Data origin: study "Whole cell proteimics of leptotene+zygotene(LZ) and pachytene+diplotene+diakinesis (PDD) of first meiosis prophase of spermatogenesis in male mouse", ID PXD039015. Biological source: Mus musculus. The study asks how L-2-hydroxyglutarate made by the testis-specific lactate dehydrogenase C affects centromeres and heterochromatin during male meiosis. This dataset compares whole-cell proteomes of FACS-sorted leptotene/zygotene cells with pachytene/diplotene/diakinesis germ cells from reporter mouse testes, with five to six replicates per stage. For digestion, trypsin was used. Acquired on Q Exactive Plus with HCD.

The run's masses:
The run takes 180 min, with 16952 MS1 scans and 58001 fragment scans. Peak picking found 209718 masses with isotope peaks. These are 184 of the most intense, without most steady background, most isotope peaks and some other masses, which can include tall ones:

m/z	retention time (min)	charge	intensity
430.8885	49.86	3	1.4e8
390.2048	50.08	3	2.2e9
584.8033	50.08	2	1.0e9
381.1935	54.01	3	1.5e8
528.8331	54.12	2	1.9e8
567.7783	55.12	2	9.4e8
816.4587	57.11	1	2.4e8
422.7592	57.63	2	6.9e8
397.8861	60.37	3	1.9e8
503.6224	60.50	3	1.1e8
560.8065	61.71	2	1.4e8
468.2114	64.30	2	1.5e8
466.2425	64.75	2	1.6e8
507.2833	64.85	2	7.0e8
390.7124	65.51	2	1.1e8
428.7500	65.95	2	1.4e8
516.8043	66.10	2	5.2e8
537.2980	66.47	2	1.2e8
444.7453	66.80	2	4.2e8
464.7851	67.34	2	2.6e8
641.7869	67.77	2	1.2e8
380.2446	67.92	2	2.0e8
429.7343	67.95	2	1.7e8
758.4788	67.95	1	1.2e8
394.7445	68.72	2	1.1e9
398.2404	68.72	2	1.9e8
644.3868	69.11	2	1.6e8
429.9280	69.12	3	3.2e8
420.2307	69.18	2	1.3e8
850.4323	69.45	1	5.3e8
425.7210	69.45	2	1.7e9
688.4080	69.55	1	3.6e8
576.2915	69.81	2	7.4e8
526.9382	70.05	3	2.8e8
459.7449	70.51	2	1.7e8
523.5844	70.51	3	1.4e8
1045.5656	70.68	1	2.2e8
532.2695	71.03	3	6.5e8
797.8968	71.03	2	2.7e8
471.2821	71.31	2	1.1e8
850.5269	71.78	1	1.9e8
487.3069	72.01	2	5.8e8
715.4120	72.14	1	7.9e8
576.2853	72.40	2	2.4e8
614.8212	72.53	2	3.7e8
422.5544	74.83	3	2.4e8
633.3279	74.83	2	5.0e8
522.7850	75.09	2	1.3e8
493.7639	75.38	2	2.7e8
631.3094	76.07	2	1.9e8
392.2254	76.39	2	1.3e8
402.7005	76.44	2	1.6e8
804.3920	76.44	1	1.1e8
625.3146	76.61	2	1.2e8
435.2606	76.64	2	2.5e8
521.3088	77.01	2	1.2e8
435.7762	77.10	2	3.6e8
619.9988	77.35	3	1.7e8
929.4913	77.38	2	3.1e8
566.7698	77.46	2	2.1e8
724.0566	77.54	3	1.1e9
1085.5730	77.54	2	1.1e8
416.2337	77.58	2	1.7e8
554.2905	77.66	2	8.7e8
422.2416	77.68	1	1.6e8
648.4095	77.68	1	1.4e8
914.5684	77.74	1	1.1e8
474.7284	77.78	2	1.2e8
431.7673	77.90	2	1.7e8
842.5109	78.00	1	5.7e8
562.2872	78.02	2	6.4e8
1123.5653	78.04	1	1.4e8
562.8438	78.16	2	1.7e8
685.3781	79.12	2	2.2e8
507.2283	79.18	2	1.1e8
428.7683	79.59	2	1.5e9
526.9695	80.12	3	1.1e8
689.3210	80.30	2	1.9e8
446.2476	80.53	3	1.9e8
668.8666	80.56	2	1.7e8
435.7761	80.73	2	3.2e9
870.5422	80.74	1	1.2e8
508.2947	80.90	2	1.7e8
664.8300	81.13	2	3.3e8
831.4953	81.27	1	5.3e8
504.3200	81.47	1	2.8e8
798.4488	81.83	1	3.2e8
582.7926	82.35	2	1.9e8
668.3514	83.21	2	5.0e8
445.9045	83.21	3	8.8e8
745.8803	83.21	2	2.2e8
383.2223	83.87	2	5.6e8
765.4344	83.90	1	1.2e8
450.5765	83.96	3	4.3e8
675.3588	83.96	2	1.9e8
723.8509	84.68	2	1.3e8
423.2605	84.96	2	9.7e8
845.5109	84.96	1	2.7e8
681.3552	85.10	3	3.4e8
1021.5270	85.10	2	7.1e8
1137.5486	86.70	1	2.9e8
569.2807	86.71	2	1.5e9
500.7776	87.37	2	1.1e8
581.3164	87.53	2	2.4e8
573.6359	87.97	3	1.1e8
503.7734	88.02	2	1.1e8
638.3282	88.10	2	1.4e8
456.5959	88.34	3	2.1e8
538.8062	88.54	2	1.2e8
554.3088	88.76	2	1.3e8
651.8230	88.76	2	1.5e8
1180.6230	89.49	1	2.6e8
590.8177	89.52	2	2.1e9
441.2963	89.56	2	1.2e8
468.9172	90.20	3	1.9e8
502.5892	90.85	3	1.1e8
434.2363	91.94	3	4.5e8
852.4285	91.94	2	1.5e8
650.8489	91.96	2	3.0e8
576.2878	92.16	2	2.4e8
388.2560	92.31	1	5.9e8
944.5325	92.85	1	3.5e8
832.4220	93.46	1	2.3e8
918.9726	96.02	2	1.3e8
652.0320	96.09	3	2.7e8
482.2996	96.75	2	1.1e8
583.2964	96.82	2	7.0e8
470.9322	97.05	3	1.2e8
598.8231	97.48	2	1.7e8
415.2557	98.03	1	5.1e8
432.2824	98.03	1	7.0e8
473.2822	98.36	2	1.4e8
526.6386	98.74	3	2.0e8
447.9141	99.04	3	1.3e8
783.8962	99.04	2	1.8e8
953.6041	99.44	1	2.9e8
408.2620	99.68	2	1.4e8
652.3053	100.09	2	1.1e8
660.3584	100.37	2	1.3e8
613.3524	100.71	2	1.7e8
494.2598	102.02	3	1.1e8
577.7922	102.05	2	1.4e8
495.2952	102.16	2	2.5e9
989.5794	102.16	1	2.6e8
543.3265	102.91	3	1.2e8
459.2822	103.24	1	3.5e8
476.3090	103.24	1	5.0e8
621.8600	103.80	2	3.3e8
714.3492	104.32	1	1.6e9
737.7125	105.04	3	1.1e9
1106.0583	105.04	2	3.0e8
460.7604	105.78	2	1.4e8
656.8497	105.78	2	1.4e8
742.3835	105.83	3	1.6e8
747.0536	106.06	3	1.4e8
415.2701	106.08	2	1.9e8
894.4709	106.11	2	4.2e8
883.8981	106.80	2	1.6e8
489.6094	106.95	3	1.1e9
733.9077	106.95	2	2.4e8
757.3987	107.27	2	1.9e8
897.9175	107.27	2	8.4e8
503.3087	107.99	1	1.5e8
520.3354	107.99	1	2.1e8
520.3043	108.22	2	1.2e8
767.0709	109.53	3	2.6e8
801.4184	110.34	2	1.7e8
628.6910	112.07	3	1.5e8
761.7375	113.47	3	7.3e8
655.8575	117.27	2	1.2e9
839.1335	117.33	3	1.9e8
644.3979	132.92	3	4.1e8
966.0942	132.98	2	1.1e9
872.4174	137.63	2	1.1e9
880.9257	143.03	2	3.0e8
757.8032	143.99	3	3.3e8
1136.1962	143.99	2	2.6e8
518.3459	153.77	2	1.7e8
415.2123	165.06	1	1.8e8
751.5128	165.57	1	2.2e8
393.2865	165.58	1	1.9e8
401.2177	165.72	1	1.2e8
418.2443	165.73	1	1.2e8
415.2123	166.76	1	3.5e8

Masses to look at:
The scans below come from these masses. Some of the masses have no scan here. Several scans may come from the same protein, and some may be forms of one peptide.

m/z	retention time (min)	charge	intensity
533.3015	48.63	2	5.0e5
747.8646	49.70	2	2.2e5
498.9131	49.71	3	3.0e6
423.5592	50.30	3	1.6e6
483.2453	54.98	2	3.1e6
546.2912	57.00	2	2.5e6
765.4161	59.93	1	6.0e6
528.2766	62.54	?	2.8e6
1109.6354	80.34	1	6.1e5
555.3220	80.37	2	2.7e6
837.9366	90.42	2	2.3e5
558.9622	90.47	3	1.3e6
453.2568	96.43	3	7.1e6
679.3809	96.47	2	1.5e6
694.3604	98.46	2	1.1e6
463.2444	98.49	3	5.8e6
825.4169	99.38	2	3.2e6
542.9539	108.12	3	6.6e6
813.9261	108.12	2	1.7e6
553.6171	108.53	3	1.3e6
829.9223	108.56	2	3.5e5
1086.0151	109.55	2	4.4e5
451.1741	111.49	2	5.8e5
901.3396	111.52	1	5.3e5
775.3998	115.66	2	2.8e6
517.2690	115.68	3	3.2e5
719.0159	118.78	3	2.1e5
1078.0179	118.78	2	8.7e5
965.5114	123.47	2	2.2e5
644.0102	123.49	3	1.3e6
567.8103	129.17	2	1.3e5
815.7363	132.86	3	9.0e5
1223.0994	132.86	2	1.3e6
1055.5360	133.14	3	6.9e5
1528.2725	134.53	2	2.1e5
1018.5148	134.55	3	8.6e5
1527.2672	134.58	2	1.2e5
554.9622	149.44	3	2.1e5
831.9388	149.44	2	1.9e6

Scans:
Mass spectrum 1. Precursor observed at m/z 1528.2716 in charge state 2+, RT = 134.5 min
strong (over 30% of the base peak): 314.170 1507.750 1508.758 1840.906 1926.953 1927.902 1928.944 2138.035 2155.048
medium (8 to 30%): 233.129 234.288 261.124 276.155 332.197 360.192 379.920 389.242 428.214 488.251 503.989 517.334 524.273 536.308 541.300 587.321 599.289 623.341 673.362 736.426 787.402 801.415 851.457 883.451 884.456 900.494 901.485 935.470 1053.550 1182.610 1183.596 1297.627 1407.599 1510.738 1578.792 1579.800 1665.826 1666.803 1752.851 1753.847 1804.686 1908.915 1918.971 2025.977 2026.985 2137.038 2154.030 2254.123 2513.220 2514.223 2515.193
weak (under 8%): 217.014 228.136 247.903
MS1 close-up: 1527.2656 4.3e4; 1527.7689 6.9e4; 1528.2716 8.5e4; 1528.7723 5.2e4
Assignment: IAELNPYVQVSSSSAPLDETTDLSFLEK via the M+2 peak
Est. probability: 0.95
Source protein: Ubiquitin-like modifier-activating enzyme 6 (Uba6, Q8C7R4)
Ion assignments:
y2 +EK 276.155
y3 +L 389.242
y4 +F 536.308
y5 +S 623.341
y6 +L 736.426
y7 +D 851.457
y9 +TT 1053.550
y10 +E 1182.610
y11 +D 1297.627
y13 +PL 1507.750
y14 +A 1578.792
y15 +S 1665.826
y16 +S 1752.851
y18 +SS 1926.953
y19 +V 2025.977
y20 +Q 2154.030
y23 +PYV 2513.220
b3 +IAE 314.170
b5 +LN 541.300
b7 +PY 801.415
b8 +V 900.494
y8-NH3 935.470
y18-H2O 1908.915
y20-NH3 2137.038
b5-NH3 524.273
b8-NH3 883.451
int. LN 228.136
int. PY-CO 233.129
int. PY 261.124
int. PYV 360.192
int. AELN 428.214
int. LNPY 488.251
int. PYVQV 587.321
b8-NH3 M+1 884.456
y13 M+1 1508.758
y14 M+1 1579.800
y16 M+1 1753.847
y19 M+1 2026.985
y20-NH3 M+1 2138.035
y20 M+1 2155.048
y23 M+1 2514.223

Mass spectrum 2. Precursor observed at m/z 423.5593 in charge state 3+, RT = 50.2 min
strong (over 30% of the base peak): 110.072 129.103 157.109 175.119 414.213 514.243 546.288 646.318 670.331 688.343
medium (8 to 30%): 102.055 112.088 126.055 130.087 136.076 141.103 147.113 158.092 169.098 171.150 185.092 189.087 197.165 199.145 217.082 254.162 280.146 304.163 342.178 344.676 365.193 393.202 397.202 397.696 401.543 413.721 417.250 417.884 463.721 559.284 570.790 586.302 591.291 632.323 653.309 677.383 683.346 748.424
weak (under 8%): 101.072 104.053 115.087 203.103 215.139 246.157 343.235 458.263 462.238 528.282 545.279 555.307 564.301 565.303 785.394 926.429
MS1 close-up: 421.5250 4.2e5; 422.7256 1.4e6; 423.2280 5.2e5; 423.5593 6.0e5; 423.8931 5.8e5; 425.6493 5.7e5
Assignment: KLTDQHEIER
Est. probability: 0.99
Source protein: Testis expressed 13B (Tex13b, Q99MW5)
Ion assignments:
y1 +R 175.119
y2 +E 304.163
y3 +I 417.250
y4 +E 546.288
y5 +H 683.346
y5(2+) 342.178
y7 +DQ 926.429
y7(2+) 463.721
y8(2+) +T 514.243
y9(2+) +L 570.790
b3 +KLT 343.235
b4 +D 458.263
y1-H2O 157.109
y1-NH3 158.092
y4-H2O 528.282
y6-H2O(2+) 397.202
y6-NH3(2+) 397.696
precursor-NH3(3+) 417.884
immonium Q 101.072
immonium E 102.055
immonium H 110.072
immonium R-NH3 112.088
Likely interfering peptide: RPPGFDR [z=2] - b2 254.162, b5 555.307, y5 591.291, b6 670.331, y6 688.343

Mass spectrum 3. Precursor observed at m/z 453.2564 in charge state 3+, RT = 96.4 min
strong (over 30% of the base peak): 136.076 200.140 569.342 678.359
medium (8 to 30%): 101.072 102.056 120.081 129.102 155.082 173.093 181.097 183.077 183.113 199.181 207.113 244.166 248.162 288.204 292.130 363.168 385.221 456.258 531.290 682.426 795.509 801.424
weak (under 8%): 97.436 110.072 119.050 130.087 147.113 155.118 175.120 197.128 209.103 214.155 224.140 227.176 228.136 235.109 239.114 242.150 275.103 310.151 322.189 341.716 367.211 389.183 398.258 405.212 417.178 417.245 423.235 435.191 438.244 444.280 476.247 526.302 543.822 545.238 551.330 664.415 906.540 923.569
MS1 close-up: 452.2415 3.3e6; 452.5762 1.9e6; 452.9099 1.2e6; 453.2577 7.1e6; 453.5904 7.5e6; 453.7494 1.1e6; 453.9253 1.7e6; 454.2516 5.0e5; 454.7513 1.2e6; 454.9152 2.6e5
Assignment: EAAYQLLLAHTK
Est. probability: 0.99
Source protein: Testis expressed 13B (Tex13b, Q99MW5)
Ion assignments:
y1 +K 147.113
y2 +T 248.162
y3 +H 385.221
y4 +A 456.258
y5 +L 569.342
y6 +L 682.426
y6(2+) 341.716
y7 +L 795.509
y7(2+) 398.258
y8 +Q 923.569
y9(2+) +Y 543.822
b4 435.191
y1-H2O 129.102
y1-NH3 130.087
y3-H2O 367.211
y4-H2O 438.244
y5-H2O 551.330
y6-H2O 664.415
y8-NH3 906.540
b2-H2O 183.077
b4-H2O 417.178
b5-H2O 545.238
a1 102.056
a2 173.093
int. LL-CO 199.181
int. AY-CO 207.113
int. AH 209.103
int. QL-CO 214.155
int. LL 227.176
int. AY 235.109
int. HT 239.114
int. QL 242.150
int. YQ 292.130
int. AHT 310.151
int. LAH 322.189
int. AYQ 363.168
int. YQL 405.212
int. LAHT 423.235
immonium Q 101.072
immonium H 110.072
immonium Y 136.076

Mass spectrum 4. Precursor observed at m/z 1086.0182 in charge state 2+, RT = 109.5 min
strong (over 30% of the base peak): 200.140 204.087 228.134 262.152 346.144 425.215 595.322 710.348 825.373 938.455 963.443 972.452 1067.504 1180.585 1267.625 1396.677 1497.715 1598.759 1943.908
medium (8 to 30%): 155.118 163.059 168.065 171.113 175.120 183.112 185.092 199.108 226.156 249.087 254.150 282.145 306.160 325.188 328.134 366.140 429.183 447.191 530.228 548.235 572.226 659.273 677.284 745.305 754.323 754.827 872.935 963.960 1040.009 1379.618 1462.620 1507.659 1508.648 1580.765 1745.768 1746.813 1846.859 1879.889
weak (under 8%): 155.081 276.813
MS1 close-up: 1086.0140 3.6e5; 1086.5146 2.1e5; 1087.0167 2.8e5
Assignment: NLPTM(+15.99)TTESLEIDDGLYSR
Est. probability: 0.99
Source protein: Ubiquitin-like modifier-activating enzyme 6 (Uba6, Q8C7R4)
Ion assignments:
y1 +R 175.120
y2 +S 262.152
y3 +Y 425.215
y5 +GL 595.322
y6 +D 710.348
y7 +D 825.373
y8 +I 938.455
y9 +E 1067.504
y10 +L 1180.585
y11 +S 1267.625
y12 +E 1396.677
y13 +T 1497.715
y14 +T 1598.759
y16 +TM(+15.99) 1846.859
y17 +P 1943.908
y17(2+) 972.452
b2 +NL 228.134
b3 +P 325.188
b16 1746.813
y14-H2O 1580.765
y17-CH4SO 1879.889
y17-H2O(2+) 963.443
a2 200.140
int. GL 171.113
int. PT 199.108
int. PTM(+15.99)-H2O 328.134
int. PTM(+15.99) 346.144
int. PTM(+15.99)T 447.191
int. PTM(+15.99)TTE 677.284

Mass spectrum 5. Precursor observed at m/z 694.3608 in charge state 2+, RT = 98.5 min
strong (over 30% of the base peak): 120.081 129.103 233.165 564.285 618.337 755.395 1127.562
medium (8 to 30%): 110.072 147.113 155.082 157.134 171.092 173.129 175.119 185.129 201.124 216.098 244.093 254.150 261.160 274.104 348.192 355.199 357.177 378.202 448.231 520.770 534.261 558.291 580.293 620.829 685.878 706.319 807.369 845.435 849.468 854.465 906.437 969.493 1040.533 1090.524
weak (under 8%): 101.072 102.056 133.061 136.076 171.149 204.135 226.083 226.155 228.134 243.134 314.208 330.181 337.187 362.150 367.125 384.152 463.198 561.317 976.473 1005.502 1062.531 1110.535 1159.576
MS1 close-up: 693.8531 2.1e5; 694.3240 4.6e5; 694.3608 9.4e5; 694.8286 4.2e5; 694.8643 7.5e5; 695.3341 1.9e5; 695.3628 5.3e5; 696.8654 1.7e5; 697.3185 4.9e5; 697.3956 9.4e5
Assignment: FISADVHGIWSR
Est. probability: 0.99
Source protein: Ubiquitin-like modifier-activating enzyme 6 (Uba6, Q8C7R4)
Ion assignments:
y1 +R 175.119
y3 +WS 448.231
y4 +I 561.317
y5 +G 618.337
y6 +H 755.395
y6(2+) 378.202
y7 +V 854.465
y8 +D 969.493
y9 +A 1040.533
y9(2+) 520.770
y10 +S 1127.562
y10(2+) 564.285
y11(2+) +I 620.829
b2 +FI 261.160
b3 +S 348.192
b5 +AD 534.261
y10-NH3 1110.535
b3-H2O 330.181
a2 233.165
int. IS-CO 173.129
int. IS 201.124
int. SAD 274.104
immonium H 110.072
immonium F 120.081

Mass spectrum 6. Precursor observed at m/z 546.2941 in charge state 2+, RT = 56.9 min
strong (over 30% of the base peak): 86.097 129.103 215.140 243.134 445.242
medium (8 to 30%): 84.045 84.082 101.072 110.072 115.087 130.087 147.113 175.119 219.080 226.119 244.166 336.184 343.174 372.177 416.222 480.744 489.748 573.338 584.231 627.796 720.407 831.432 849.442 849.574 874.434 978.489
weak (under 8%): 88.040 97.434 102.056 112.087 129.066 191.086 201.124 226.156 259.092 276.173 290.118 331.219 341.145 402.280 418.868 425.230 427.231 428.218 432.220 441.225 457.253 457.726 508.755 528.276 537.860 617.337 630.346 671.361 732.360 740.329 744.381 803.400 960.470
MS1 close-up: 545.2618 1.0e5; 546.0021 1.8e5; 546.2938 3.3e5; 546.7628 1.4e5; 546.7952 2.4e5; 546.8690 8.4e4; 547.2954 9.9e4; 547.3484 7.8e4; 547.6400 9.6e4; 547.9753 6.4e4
Assignment: IEEFKPSNK
Est. probability: 0.99
Source protein: Ubiquitin-like modifier-activating enzyme 6 (Uba6, Q8C7R4)
Ion assignments:
y1 +K 147.113
y4 +PSN 445.242
y5 +K 573.338
y6 +F 720.407
y7 +E 849.442
y7(2+) 425.230
y8 +E 978.489
y8(2+) 489.748
b2 +IE 243.134
b3 +E 372.177
b7 831.432
b7(2+) 416.222
y1-H2O 129.103
y1-NH3 130.087
y4-H2O 427.231
y4-NH3 428.218
y8-H2O 960.470
y8-H2O(2+) 480.744
a2 215.140
int. KP 226.156
int. EE 259.092
int. FK 276.173
immonium E-H2O 84.045
immonium K-NH3 84.082
immonium L/I 86.097
immonium E 102.056

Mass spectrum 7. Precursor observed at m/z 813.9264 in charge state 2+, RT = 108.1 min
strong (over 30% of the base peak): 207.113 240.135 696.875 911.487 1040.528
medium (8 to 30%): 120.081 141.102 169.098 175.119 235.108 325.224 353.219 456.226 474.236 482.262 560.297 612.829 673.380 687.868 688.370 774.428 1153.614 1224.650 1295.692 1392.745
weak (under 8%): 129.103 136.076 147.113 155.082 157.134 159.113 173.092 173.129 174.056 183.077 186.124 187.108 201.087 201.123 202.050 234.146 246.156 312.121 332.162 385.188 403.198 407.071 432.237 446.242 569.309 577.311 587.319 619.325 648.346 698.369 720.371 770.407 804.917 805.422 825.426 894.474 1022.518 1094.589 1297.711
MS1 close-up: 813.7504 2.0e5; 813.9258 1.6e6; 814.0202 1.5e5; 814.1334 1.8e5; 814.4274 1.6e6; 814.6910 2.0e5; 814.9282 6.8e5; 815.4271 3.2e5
Assignment: SFPAAIEHTIQWAR
Est. probability: 0.99
Source protein: Ubiquitin-like modifier-activating enzyme 6 (Uba6, Q8C7R4)
Ion assignments:
y1 +R 175.119
y2 +A 246.156
y3 +W 432.237
y4 +Q 560.297
y5 +I 673.380
y6 +T 774.428
y7 +H 911.487
y8 +E 1040.528
y9 +I 1153.614
y9(2+) 577.311
y10 +A 1224.650
y10(2+) 612.829
y11 +A 1295.692
y11(2+) 648.346
y12 +P 1392.745
y12(2+) 696.875
y13(2+) +F 770.407
b2 +SF 235.108
b3 +P 332.162
b4 +A 403.198
b5 +A 474.236
b6 +I 587.319
y8-H2O 1022.518
y12-H2O(2+) 687.868
b4-H2O 385.188
b5-H2O 456.226
b6-H2O 569.309
a2 207.113
a5 446.242
precursor-H2O(2+) 804.917
int. PA-CO 141.102
int. PA 169.098
int. PAA 240.135
int. PAAI 353.219
int. PAAIE 482.262
int. PAAIEH 619.325
immonium F 120.081
y12-H2O(2+) M+1 688.370
precursor-H2O(2+) M+1 805.422

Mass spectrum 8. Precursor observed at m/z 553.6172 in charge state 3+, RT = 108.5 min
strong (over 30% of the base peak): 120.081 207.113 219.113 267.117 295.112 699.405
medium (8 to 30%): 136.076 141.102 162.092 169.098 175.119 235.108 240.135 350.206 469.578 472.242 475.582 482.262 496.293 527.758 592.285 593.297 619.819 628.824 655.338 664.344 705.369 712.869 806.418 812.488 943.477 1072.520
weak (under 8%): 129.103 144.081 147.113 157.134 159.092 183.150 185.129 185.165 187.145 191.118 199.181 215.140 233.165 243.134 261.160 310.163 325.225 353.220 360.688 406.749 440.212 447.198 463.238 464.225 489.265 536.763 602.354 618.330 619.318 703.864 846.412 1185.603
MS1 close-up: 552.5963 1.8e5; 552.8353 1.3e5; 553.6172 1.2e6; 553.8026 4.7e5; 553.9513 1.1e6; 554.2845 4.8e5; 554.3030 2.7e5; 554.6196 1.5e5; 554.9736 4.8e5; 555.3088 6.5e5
Relative to scan 7, this peptide measures about 31.99 Da heavier. Shared peaks include scan 7's b2 and y1. Moved by the same mass: that scan's y3 to 464.225, y4 to 592.285, y5 to 705.369, y6 to 806.418, y7 to 943.477.
Assignment: SFPAAIEHTIQW(+31.99)AR
Est. probability: 0.85
Source protein: Ubiquitin-like modifier-activating enzyme 6 (Uba6, Q8C7R4)
Ion assignments:
y1 +R 175.119
y3 +W(+31.99)A 464.225
y4 +Q 592.285
y5 +I 705.369
y6 +T 806.418
y7 +H 943.477
y7(2+) 472.242
y8 +E 1072.520
y8(2+) 536.763
y9 +I 1185.603
y10(2+) +A 628.824
y11(2+) +A 664.344
y12(2+) +P 712.869
y12(3+) 475.582
b2 +SF 235.108
y3-NH3 447.198
y7-H2O(2+) 463.238
y8-H2O(2+) 527.758
y10-H2O(2+) 619.819
y11-H2O(2+) 655.338
y12-H2O(2+) 703.864
a2 207.113
int. PA-CO 141.102
int. AI-CO 157.134
int. PA 169.098
int. AI 185.129
int. TI-CO 187.145
int. TI 215.140
int. PAA 240.135
int. IE 243.134
int. PAAI 353.220
int. PAAIE 482.262
int. PAAIEH 619.318
immonium F 120.081
immonium W 159.092

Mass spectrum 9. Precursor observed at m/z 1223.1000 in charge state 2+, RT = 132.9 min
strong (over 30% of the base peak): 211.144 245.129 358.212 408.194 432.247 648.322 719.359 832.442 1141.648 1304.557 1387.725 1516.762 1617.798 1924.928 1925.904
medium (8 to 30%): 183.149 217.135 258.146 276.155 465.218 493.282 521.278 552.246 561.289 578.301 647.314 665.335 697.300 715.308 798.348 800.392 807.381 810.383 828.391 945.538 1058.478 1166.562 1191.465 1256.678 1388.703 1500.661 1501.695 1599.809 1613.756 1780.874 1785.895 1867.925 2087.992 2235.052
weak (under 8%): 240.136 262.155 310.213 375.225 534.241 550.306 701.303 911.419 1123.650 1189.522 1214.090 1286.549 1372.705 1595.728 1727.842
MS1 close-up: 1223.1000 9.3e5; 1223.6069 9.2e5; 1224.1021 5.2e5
Assignment: IPFYGSYTEMDPVIIASEGVEK
Est. probability: 0.99
Source protein: Signal recognition particle subunit SRP54 (Srp54, P14576)
Ion assignments:
y2 +EK 276.155
y3 +V 375.225
y4 +G 432.247
y5 +E 561.289
y6 +S 648.322
y7 +A 719.359
y8 +I 832.442
y9 +I 945.538
y11 +PV 1141.648
y12 +D 1256.678
y13 +M 1387.725
y14 +E 1516.762
y15 +T 1617.798
y16 +Y 1780.874
y17 +S 1867.925
y18 +G 1924.928
y19 +Y 2087.992
y20 +F 2235.052
y21(2+) +P 1166.562
b2 +IP 211.144
b3 +F 358.212
b4 +Y 521.278
b5 +G 578.301
b6 +S 665.335
b7 +Y 828.391
b9 +TE 1058.478
b10 +M 1189.522
b11 +D 1304.557
b13 +PV 1500.661
b14 +I 1613.756
y2-H2O 258.146
y11-H2O 1123.650
y15-H2O 1599.809
y15-H2O(2+) 800.392
b6-H2O 647.314
b7-H2O 810.383
b11-H2O 1286.549
b14-H2O 1595.728
a2 183.149
a4 493.282
a5 550.306
precursor-H2O(2+) 1214.090
int. PF-CO 217.135
int. PF 245.129
int. PVI 310.213
int. PFY 408.194
int. PFYGS 552.246
int. PFYGSY 715.308

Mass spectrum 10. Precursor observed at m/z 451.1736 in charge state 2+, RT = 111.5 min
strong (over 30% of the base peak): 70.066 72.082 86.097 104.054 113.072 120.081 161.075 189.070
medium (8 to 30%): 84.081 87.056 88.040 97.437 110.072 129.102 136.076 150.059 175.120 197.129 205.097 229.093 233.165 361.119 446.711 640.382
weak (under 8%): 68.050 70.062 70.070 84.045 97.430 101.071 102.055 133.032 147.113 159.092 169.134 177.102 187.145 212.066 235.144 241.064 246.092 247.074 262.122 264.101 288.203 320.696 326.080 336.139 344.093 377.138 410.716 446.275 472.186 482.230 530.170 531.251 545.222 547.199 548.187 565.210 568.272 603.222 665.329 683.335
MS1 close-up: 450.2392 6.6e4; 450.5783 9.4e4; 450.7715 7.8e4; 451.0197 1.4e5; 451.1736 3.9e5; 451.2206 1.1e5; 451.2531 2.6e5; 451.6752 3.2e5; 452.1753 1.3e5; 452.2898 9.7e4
Assignment: GMMGFNNM
Est. probability: 0.95
Source protein: Signal recognition particle subunit SRP54 (Srp54, P14576)
Ion assignments:
y1 +M 150.059
y2 +N 264.101
b2 +GM 189.070
b4 +MG 377.138
y2-H2O 246.092
y2-NH3 247.074
y3-NH3 361.119
y5-NH3 565.210
a2 161.075
int. MGF 336.139
immonium N 87.056
immonium M 104.054
immonium F 120.081

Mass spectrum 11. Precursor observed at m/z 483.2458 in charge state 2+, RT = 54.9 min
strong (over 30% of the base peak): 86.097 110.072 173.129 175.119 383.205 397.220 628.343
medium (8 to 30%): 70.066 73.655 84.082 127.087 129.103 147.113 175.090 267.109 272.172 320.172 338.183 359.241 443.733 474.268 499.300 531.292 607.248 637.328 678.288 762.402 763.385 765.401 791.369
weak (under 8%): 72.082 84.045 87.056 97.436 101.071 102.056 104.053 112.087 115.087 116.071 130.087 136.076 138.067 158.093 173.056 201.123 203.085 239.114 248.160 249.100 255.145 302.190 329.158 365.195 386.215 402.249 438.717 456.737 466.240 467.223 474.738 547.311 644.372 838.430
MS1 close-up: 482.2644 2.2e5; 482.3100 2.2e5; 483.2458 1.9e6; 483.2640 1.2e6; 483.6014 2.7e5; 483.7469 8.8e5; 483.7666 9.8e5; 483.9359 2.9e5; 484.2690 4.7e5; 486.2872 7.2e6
Assignment: GDRYDAIR
Est. probability: 0.99
Source protein: Ubiquitin-like modifier-activating enzyme 6 (Uba6, Q8C7R4)
Ion assignments:
y1 +R 175.119
y3 +AI 359.241
y4 +D 474.268
y5 +Y 637.328
y6(2+) +R 397.220
b2 +GD 173.056
b3 +R 329.158
b5 +YD 607.248
b6 +A 678.288
b7 +I 791.369
y1-NH3 158.093
immonium L/I 86.097
immonium R-NH3 112.087
immonium Y 136.076
Likely interfering peptide: SLHELNPR [z=2] - b2 201.123, y2 272.172, b3 338.183, y3 386.215, b4 467.223, y4 499.300, y5 628.343, y6 765.401

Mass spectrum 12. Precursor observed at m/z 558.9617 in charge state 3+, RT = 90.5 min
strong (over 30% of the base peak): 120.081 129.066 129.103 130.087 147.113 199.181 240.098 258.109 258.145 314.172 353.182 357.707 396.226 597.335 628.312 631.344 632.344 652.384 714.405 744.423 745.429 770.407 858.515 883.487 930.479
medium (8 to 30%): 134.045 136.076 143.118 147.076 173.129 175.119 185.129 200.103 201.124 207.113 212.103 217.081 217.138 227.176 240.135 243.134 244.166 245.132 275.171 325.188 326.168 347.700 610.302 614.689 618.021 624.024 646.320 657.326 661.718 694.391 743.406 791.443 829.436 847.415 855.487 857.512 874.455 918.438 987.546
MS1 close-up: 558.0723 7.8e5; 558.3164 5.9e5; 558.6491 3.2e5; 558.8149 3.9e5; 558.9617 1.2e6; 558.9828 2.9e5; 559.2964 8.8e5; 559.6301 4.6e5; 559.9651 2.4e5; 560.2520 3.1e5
Assignment: EKGMVTVTDPDLIEK
Est. probability: 0.90
Source protein: Ubiquitin-like modifier-activating enzyme 6 (Uba6, Q8C7R4)
Ion assignments:
y1 +K 147.113
y6 714.405
y6(2+) 357.707
y7 +D 829.436
y8 +T 930.479
b2 +EK 258.145
b6 646.320
y1-H2O 129.103
y1-NH3 130.087
b2-H2O 240.135
b6-H2O 628.312

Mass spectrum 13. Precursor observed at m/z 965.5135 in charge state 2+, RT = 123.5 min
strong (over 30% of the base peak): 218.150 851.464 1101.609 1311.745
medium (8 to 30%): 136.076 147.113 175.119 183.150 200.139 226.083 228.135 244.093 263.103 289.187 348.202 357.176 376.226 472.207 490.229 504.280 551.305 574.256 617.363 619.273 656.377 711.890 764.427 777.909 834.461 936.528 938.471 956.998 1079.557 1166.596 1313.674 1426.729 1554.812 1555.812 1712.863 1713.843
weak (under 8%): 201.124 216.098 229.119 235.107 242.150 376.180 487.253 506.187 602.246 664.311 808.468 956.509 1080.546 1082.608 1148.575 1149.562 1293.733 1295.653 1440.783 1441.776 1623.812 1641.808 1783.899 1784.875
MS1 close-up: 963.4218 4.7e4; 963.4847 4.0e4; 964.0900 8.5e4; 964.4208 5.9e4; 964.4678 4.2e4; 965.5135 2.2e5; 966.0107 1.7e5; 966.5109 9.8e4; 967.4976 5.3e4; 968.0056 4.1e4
Assignment: FDLNEPLHLSFLQSAAK
Est. probability: 0.99
Source protein: Ubiquitin-like modifier-activating enzyme 6 (Uba6, Q8C7R4)
Ion assignments:
y1 +K 147.113
y2 +A 218.150
y3 +A 289.187
y4 +S 376.226
y5 +Q 504.280
y6 +L 617.363
y7 +F 764.427
y8 +S 851.464
y10 +HL 1101.609
y10(2+) 551.305
y12 +PL 1311.745
y12(2+) 656.377
y13 +E 1440.783
y15(2+) +LN 834.461
b2 +FD 263.103
b3 +L 376.180
b4 +N 490.229
b5 +E 619.273
b9 1079.557
b10 +S 1166.596
b11 +F 1313.674
b12 +L 1426.729
b13 +Q 1554.812
b13(2+) 777.909
b14 +S 1641.808
b15 +A 1712.863
b16 +A 1783.899
y2-H2O 200.139
y2-NH3 201.124
y5-NH3 487.253
y12-H2O 1293.733
y13-H2O(2+) 711.890
b5-NH3 602.246
b10-H2O 1148.575
b10-NH3 1149.562
b11-H2O 1295.653
b14-H2O 1623.812
a2 235.107
precursor-H2O(2+) 956.509
precursor-NH3(2+) 956.998
int. QS 216.098
int. NE-H2O 226.083
int. LN 228.135
int. DL 229.119
int. LQ 242.150
int. NE 244.093
int. PLH 348.202
int. LNE 357.176
int. DLNE 472.207
y13 M+1 1441.776
b13 M+1 1555.812

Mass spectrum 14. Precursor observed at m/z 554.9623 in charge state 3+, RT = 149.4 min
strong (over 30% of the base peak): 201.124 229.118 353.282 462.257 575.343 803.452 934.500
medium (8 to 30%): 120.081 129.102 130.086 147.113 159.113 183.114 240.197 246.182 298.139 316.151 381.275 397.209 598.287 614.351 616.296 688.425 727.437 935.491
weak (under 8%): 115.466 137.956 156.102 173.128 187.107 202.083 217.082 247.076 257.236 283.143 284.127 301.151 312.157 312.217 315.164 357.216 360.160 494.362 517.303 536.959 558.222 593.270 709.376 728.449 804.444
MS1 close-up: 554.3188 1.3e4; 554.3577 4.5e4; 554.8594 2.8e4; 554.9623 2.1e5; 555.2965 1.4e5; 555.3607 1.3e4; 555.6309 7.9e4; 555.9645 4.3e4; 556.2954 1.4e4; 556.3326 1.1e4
Assignment: DLSVNSLMDILSEVK
Est. probability: 0.99
Source protein: Ubiquitin-like modifier-activating enzyme 6 (Uba6, Q8C7R4)
Ion assignments:
y1 +K 147.113
y2 +V 246.182
y4 +SE 462.257
y5 +L 575.343
y6 +I 688.425
y7 +D 803.452
y8 +M 934.500
b2 +DL 229.118
b3 +S 316.151
b6 +VNS 616.296
y1-H2O 129.102
y1-NH3 130.086
y3-H2O 357.216
b3-H2O 298.139
b4-H2O 397.209
b6-H2O 598.287
a2 201.124
int. SV-CO 159.113
int. SV 187.107
int. NS 202.083
int. SE 217.082
int. MD 247.076
int. SVN-H2O 283.143
int. SVN 301.151
int. LMD 360.160

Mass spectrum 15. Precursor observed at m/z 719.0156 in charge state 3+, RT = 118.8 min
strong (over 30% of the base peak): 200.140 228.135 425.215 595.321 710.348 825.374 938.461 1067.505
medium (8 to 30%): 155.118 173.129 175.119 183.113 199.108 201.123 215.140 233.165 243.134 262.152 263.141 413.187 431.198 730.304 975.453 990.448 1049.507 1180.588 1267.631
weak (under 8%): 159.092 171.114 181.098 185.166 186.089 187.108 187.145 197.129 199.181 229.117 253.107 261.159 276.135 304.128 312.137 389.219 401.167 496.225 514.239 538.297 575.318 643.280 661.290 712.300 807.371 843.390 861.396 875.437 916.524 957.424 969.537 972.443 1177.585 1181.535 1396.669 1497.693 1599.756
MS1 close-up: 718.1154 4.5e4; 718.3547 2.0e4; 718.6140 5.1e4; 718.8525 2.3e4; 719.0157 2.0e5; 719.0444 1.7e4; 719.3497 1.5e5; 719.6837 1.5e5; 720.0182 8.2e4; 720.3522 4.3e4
Compared with scan 4, this peptide measures about 16.00 Da lighter. Recurring here: scan 4's y5, y6, y7, y8, y9, y10, y11 and y12.
Assignment: NLPTMTTESLEIDDGLYSR
Est. probability: 0.99
Source protein: Ubiquitin-like modifier-activating enzyme 6 (Uba6, Q8C7R4)
Ion assignments:
y1 +R 175.119
y2 +S 262.152
y3 +Y 425.215
y4 +L 538.297
y5 +G 595.321
y6 +D 710.348
y7 +D 825.374
y7(2+) 413.187
y8 +I 938.461
y9 +E 1067.505
y10 +L 1180.588
y11 +S 1267.631
y12 +E 1396.669
b2 +NL 228.135
b9 975.453
y7-H2O 807.371
a2 200.140
int. GL 171.114
int. SL-CO 173.129
int. PT-H2O 181.098
int. SL-H2O 183.113
int. PT 199.108
int. SL 201.123
int. LE-CO 215.140
int. ID 229.117
int. LE 243.134
int. IDDG 401.167
int. PTMT 431.198
int. PTMTTE 661.290

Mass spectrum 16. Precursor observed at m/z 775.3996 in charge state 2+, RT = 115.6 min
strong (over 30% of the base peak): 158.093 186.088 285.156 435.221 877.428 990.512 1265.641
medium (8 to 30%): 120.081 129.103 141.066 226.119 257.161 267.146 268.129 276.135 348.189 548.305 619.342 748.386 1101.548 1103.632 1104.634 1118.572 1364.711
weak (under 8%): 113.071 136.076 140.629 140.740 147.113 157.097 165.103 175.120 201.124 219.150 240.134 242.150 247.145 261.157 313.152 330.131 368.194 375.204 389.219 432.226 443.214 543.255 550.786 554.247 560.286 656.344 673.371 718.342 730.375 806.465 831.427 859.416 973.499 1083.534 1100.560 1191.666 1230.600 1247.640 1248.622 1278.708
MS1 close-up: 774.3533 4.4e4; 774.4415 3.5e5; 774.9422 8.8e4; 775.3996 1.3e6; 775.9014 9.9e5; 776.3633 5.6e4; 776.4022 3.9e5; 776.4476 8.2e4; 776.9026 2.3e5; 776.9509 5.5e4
Assignment: NAVFQLEEALSSNK
Est. probability: 0.99
Source protein: Ubiquitin-like modifier-activating enzyme 6 (Uba6, Q8C7R4)
Ion assignments:
y1 +K 147.113
y2 +N 261.157
y3 +S 348.189
y4 +S 435.221
y5 +L 548.305
y6 +A 619.342
y7 +E 748.386
y8 +E 877.428
y9 +L 990.512
y10 +Q 1118.572
y11 +F 1265.641
y12 +V 1364.711
b2 +NA 186.088
b3 +V 285.156
b4 +F 432.226
b5 +Q 560.286
b6 +L 673.371
y1-H2O 129.103
y7-H2O 730.375
y8-H2O 859.416
y10-H2O 1100.560
y10-NH3 1101.548
y10-H2O(2+) 550.786
y11-H2O 1247.640
y11-NH3 1248.622
b3-H2O 267.146
b3-NH3 268.129
b5-NH3 543.255
b6-NH3 656.344
a2 158.093
a3 257.161
int. LS 201.124
int. VF-CO 219.150
int. QL 242.150
int. VF 247.145
int. FQ 276.135
int. EEA 330.131
int. VFQ 375.204
int. FQL 389.219
int. LEEA 443.214
immonium F 120.081

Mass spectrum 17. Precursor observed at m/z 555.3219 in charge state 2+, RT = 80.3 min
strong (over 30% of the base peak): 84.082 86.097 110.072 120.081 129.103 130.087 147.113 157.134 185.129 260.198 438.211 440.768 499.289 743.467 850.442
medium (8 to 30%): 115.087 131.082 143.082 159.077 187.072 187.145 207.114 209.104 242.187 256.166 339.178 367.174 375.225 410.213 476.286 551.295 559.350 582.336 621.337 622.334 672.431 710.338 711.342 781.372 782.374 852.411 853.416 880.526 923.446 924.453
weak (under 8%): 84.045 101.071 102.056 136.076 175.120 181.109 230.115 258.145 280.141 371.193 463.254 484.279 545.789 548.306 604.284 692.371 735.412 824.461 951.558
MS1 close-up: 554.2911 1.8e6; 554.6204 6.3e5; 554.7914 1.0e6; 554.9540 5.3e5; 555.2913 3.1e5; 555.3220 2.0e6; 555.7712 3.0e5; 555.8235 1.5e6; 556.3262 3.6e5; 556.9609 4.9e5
Assignment: SAAHALALDLK
Est. probability: 0.99
Source protein: Testis expressed 13B (Tex13b, Q99MW5)
Ion assignments:
y1 +K 147.113
y2 +L 260.198
y3 +D 375.225
y5 +AL 559.350
y6 +L 672.431
y7 +A 743.467
y8 +H 880.526
y8(2+) 440.768
y9 +A 951.558
y9(2+) 476.286
b2 +SA 159.077
b3 +A 230.115
b4 +H 367.174
b5 +A 438.211
b6 +L 551.295
b7 +A 622.334
b8 +L 735.412
b9 +D 850.442
y1-H2O 129.103
y1-NH3 130.087
y2-H2O 242.187
a2 131.082
a4 339.178
a5 410.213
int. AA-CO 115.087
int. AA 143.082
int. AL-CO 157.134
int. AH-CO 181.109
int. AL 185.129
int. AH 209.104
int. ALA 256.166
int. AAH 280.141
immonium K-NH3 84.082
immonium L/I 86.097
immonium H 110.072

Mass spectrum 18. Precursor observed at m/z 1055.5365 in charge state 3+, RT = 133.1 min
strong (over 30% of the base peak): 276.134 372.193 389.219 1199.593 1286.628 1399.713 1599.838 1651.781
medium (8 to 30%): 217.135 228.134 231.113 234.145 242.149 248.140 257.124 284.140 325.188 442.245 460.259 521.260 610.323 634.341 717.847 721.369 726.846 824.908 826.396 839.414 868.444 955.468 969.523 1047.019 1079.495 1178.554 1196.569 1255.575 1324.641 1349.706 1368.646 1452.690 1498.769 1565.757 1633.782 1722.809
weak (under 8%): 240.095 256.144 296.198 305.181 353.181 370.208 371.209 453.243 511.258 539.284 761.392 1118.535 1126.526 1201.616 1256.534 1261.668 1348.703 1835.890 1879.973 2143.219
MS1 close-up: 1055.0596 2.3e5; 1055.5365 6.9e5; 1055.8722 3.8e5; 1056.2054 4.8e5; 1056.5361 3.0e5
Assignment: EIHGMTGLNGSVQQITVISPFSFSIGDTTK
Est. probability: 0.90
Source protein: Ubiquitin-like modifier-activating enzyme 6 (Uba6, Q8C7R4)
Ion assignments:
y5 521.260
y6 +I 634.341
y7 +S 721.369
y8 +F 868.444
y9 +S 955.468
y11 +PF 1199.593
y12 +S 1286.628
y13 +I 1399.713
y14 +V 1498.769
y15 +T 1599.838
b8 839.414
b12 1196.569
b13 +Q 1324.641
b14 +Q 1452.690
b14(2+) 726.846
b15 +I 1565.757
b11-H2O 1079.495
b12-H2O 1178.554
b14-H2O(2+) 717.847
b16-H2O(2+) 824.908
int. LN 228.134
int. QI 242.149
int. QQ 257.124
int. QQI 370.208

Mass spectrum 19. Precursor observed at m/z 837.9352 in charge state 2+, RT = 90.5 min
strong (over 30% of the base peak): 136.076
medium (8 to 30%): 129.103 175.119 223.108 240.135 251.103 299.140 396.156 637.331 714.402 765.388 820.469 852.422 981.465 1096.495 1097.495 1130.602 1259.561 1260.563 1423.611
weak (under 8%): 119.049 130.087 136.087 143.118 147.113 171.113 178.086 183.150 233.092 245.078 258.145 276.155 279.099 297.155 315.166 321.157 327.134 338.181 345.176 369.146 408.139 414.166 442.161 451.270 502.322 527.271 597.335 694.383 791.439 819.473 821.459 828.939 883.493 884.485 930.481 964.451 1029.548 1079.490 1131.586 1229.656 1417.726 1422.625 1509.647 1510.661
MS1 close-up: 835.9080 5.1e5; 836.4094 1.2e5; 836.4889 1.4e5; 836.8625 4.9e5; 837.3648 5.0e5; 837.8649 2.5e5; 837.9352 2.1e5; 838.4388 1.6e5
Same neutral mass as scan 12, in a different charge state and at about the same time. Shared peaks include scan 12's b2, y1, y6 and y8.
Assignment: EKGMVTVTDPDLIEK
Est. probability: 0.99
Source protein: Ubiquitin-like modifier-activating enzyme 6 (Uba6, Q8C7R4)
Ion assignments:
y1 +K 147.113
y2 +E 276.155
y4 +LI 502.322
y6 +PD 714.402
y8 +TD 930.481
y9 +V 1029.548
y10 +T 1130.602
y11 +V 1229.656
y13 +GM 1417.726
b2 +EK 258.145
b3 +G 315.166
y1-H2O 129.103
y1-NH3 130.087
b2-H2O 240.135
b3-H2O 297.155
b5-H2O 527.271
precursor-H2O(2+) 828.939
Likely interfering peptide: YSYYDESQGEIYR [z=2] - y1 175.119, b2 251.103, y2 338.181, b3 414.166, y3 451.270, y5 637.331, y6 765.388, y7 852.422, y8 981.465, y9 1096.495, y10 1259.561, y11 1422.625, y12 1509.647

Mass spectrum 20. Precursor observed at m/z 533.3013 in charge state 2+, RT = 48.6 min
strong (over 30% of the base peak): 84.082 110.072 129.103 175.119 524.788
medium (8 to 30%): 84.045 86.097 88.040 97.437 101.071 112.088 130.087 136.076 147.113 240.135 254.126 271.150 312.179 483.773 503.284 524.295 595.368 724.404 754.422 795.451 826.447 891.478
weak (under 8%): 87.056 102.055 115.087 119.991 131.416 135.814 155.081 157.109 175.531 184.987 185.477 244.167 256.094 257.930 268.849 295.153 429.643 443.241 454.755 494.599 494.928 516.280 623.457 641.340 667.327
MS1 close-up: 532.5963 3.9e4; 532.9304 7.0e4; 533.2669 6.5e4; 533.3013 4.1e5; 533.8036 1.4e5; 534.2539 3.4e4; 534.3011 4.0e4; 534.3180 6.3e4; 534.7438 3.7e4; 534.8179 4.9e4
Assignment: NRAEAVLHR
Est. probability: 0.99
Source protein: Ubiquitin-like modifier-activating enzyme 6 (Uba6, Q8C7R4)
Ion assignments:
y1 +R 175.119
y2 +H 312.179
y5 +AVL 595.368
y6 +E 724.404
y7 +A 795.451
b2 +NR 271.150
b6 641.340
b7 +L 754.422
b8 +H 891.478
y1-H2O 157.109
y2-NH3 295.153
b2-NH3 254.126
a1 87.056
precursor-H2O(2+) 524.295
precursor-NH3(2+) 524.788
immonium E-H2O 84.045
immonium L/I 86.097
immonium E 102.055
immonium H 110.072
immonium R-NH3 112.088

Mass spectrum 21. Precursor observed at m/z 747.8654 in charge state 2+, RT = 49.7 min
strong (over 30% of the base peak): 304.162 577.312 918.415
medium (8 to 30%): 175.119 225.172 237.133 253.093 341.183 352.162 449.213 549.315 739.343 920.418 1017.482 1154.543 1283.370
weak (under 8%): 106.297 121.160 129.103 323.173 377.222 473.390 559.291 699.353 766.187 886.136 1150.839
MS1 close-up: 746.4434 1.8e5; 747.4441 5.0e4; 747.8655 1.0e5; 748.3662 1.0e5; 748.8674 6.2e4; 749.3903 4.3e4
Assignment: KPDHVPVSSEDER
Est. probability: 0.90
Source protein: Ubiquitin-like modifier-activating enzyme 6 (Uba6, Q8C7R4)
Ion assignments:
y1 +R 175.119
y2 +E 304.162
y8 918.415
y9 +V 1017.482
y10 +H 1154.543
b3 +KPD 341.183
b5 +HV 577.312
b3-H2O 323.173
b5-H2O 559.291
a5 549.315
precursor-NH3(2+) 739.343
int. HV 237.133
int. DH 253.093
int. DHV 352.162
int. PDHV 449.213

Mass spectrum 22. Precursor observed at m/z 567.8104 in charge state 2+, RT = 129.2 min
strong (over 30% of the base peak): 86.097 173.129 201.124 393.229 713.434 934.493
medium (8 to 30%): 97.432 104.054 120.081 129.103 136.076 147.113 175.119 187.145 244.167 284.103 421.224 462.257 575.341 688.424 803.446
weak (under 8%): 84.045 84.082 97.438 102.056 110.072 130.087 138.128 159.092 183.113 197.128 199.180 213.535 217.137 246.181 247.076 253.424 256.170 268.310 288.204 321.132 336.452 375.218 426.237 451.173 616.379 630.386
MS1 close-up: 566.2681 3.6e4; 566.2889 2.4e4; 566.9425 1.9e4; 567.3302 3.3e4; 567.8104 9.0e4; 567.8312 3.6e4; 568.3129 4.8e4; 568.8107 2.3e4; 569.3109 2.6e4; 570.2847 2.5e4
Relative to scan 14, the neutral mass is about 528.26 Da lighter. Recurring here: that scan's y1, y2, y4, y5, y6, y7 and y8.
Assignment: SLMDILSEVK
Est. probability: 0.99
Source protein: Ubiquitin-like modifier-activating enzyme 6 (Uba6, Q8C7R4)
Ion assignments:
y1 +K 147.113
y2 +V 246.181
y4 +SE 462.257
y5 +L 575.341
y6 +I 688.424
y7 +D 803.446
y8 +M 934.493
b2 +SL 201.124
y1-H2O 129.103
y1-NH3 130.087
y7-H2O(2+) 393.229
b2-H2O 183.113
a2 173.129
int. MD 247.076
immonium E-H2O 84.045
immonium K-NH3 84.082
immonium L/I 86.097
immonium E 102.056
immonium M 104.054

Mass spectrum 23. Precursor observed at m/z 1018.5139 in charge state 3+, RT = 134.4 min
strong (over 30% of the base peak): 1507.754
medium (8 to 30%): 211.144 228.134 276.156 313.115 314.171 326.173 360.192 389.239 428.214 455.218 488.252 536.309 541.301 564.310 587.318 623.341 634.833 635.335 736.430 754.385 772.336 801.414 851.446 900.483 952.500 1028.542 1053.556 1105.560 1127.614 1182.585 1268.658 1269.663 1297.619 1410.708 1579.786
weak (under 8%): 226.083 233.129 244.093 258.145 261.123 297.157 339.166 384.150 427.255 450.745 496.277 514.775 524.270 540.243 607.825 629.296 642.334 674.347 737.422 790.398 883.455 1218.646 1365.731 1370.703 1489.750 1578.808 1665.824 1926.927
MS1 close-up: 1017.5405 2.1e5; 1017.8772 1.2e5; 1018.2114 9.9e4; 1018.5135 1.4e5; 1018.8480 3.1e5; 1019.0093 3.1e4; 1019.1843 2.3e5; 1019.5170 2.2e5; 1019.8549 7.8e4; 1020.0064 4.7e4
Assignment: IAELNPYVQVSSSSAPLDETTDLSFLEK
Est. probability: 0.99
Source protein: Ubiquitin-like modifier-activating enzyme 6 (Uba6, Q8C7R4)
Ion assignments:
y2 +EK 276.156
y3 +L 389.239
y4 +F 536.309
y5 +S 623.341
y6 +L 736.430
y7 +D 851.446
y8 +T 952.500
y9 +T 1053.556
y10 +E 1182.585
y11 +D 1297.619
y12 +L 1410.708
y13 +P 1507.754
y13(2+) 754.385
y14 +A 1578.808
y15 +S 1665.824
y18 +SSS 1926.927
b3 +IAE 314.171
b4 +L 427.255
b5 +N 541.301
b7 +PY 801.414
b8 +V 900.483
b9 +Q 1028.542
b10 +V 1127.614
y2-H2O 258.145
y13-H2O 1489.750
b5-NH3 524.270
b8-NH3 883.455
int. PL 211.144
int. LN 228.134
int. PY-CO 233.129
int. PY 261.123
int. PLD 326.173
int. PYV 360.192
int. AELN 428.214
int. PLDE 455.218
int. LNPY 488.252
int. PYVQV 587.318

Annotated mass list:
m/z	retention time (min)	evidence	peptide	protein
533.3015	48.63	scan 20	NRAEAVLHR	Uba6
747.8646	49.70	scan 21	KPDHVPVSSEDER	Uba6
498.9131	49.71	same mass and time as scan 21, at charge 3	KPDHVPVSSEDER	Uba6
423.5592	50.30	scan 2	KLTDQHEIER	Tex13b
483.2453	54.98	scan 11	GDRYDAIR	Uba6
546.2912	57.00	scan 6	IEEFKPSNK	Uba6
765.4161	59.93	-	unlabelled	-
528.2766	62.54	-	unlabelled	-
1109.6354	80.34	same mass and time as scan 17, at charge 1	SAAHALALDLK	Tex13b
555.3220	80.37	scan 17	SAAHALALDLK	Tex13b
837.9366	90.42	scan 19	EKGMVTVTDPDLIEK	Uba6
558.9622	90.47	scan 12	EKGMVTVTDPDLIEK	Uba6
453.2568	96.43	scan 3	EAAYQLLLAHTK	Tex13b
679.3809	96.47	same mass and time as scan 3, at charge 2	EAAYQLLLAHTK	Tex13b
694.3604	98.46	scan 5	FISADVHGIWSR	Uba6
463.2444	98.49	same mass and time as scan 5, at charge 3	FISADVHGIWSR	Uba6
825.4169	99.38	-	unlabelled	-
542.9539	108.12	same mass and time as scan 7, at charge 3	SFPAAIEHTIQWAR	Uba6
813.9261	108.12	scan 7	SFPAAIEHTIQWAR	Uba6
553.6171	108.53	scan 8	SFPAAIEHTIQW(+31.99)AR	Uba6
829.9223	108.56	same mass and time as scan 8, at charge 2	SFPAAIEHTIQW(+31.99)AR	Uba6
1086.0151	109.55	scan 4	NLPTM(+15.99)TTESLEIDDGLYSR	Uba6
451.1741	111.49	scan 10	GMMGFNNM	Srp54
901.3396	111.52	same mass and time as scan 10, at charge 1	GMMGFNNM	Srp54
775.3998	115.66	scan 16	NAVFQLEEALSSNK	Uba6
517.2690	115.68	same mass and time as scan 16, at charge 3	NAVFQLEEALSSNK	Uba6
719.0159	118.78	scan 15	NLPTMTTESLEIDDGLYSR	Uba6
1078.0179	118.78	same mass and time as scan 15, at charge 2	NLPTMTTESLEIDDGLYSR	Uba6
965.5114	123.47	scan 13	FDLNEPLHLSFLQSAAK	Uba6
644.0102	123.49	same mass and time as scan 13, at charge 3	FDLNEPLHLSFLQSAAK	Uba6
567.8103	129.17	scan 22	SLMDILSEVK	Uba6
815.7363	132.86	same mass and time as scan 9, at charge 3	IPFYGSYTEMDPVIIASEGVEK	Srp54
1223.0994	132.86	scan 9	IPFYGSYTEMDPVIIASEGVEK	Srp54
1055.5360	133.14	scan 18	EIHGMTGLNGSVQQITVISPFSFSIGDTTK	Uba6
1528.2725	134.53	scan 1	IAELNPYVQVSSSSAPLDETTDLSFLEK via the M+2 peak	Uba6
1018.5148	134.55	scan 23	IAELNPYVQVSSSSAPLDETTDLSFLEK	Uba6
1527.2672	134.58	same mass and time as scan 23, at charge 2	IAELNPYVQVSSSSAPLDETTDLSFLEK	Uba6
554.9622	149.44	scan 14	DLSVNSLMDILSEVK	Uba6
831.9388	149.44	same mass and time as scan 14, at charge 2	DLSVNSLMDILSEVK	Uba6

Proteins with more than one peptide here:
- Scans 1, 4, 5, 6, 7, 8, 11, 12, 13, 14, 15, 16, 18, 19, 20, 21, 22 and 23: 14 peptides of Ubiquitin-like modifier-activating enzyme 6 (Uba6, Q8C7R4). These scans cover residues 28-46, 117-153, 183-194, 249-278, 440-447, 489-503, 629-642, 747-763, 777-800 and 810-836 of its 1053 residues.
- Scans 2, 3 and 17: 3 peptides of Testis expressed 13B (Tex13b, Q99MW5). These scans cover residues 100-120 and 122-133 of its 186 residues.
- Scans 9 and 10: 2 peptides of Signal recognition particle subunit SRP54 (Srp54, P14576). These scans cover residues 157-178 and 497-504 of its 504 residues.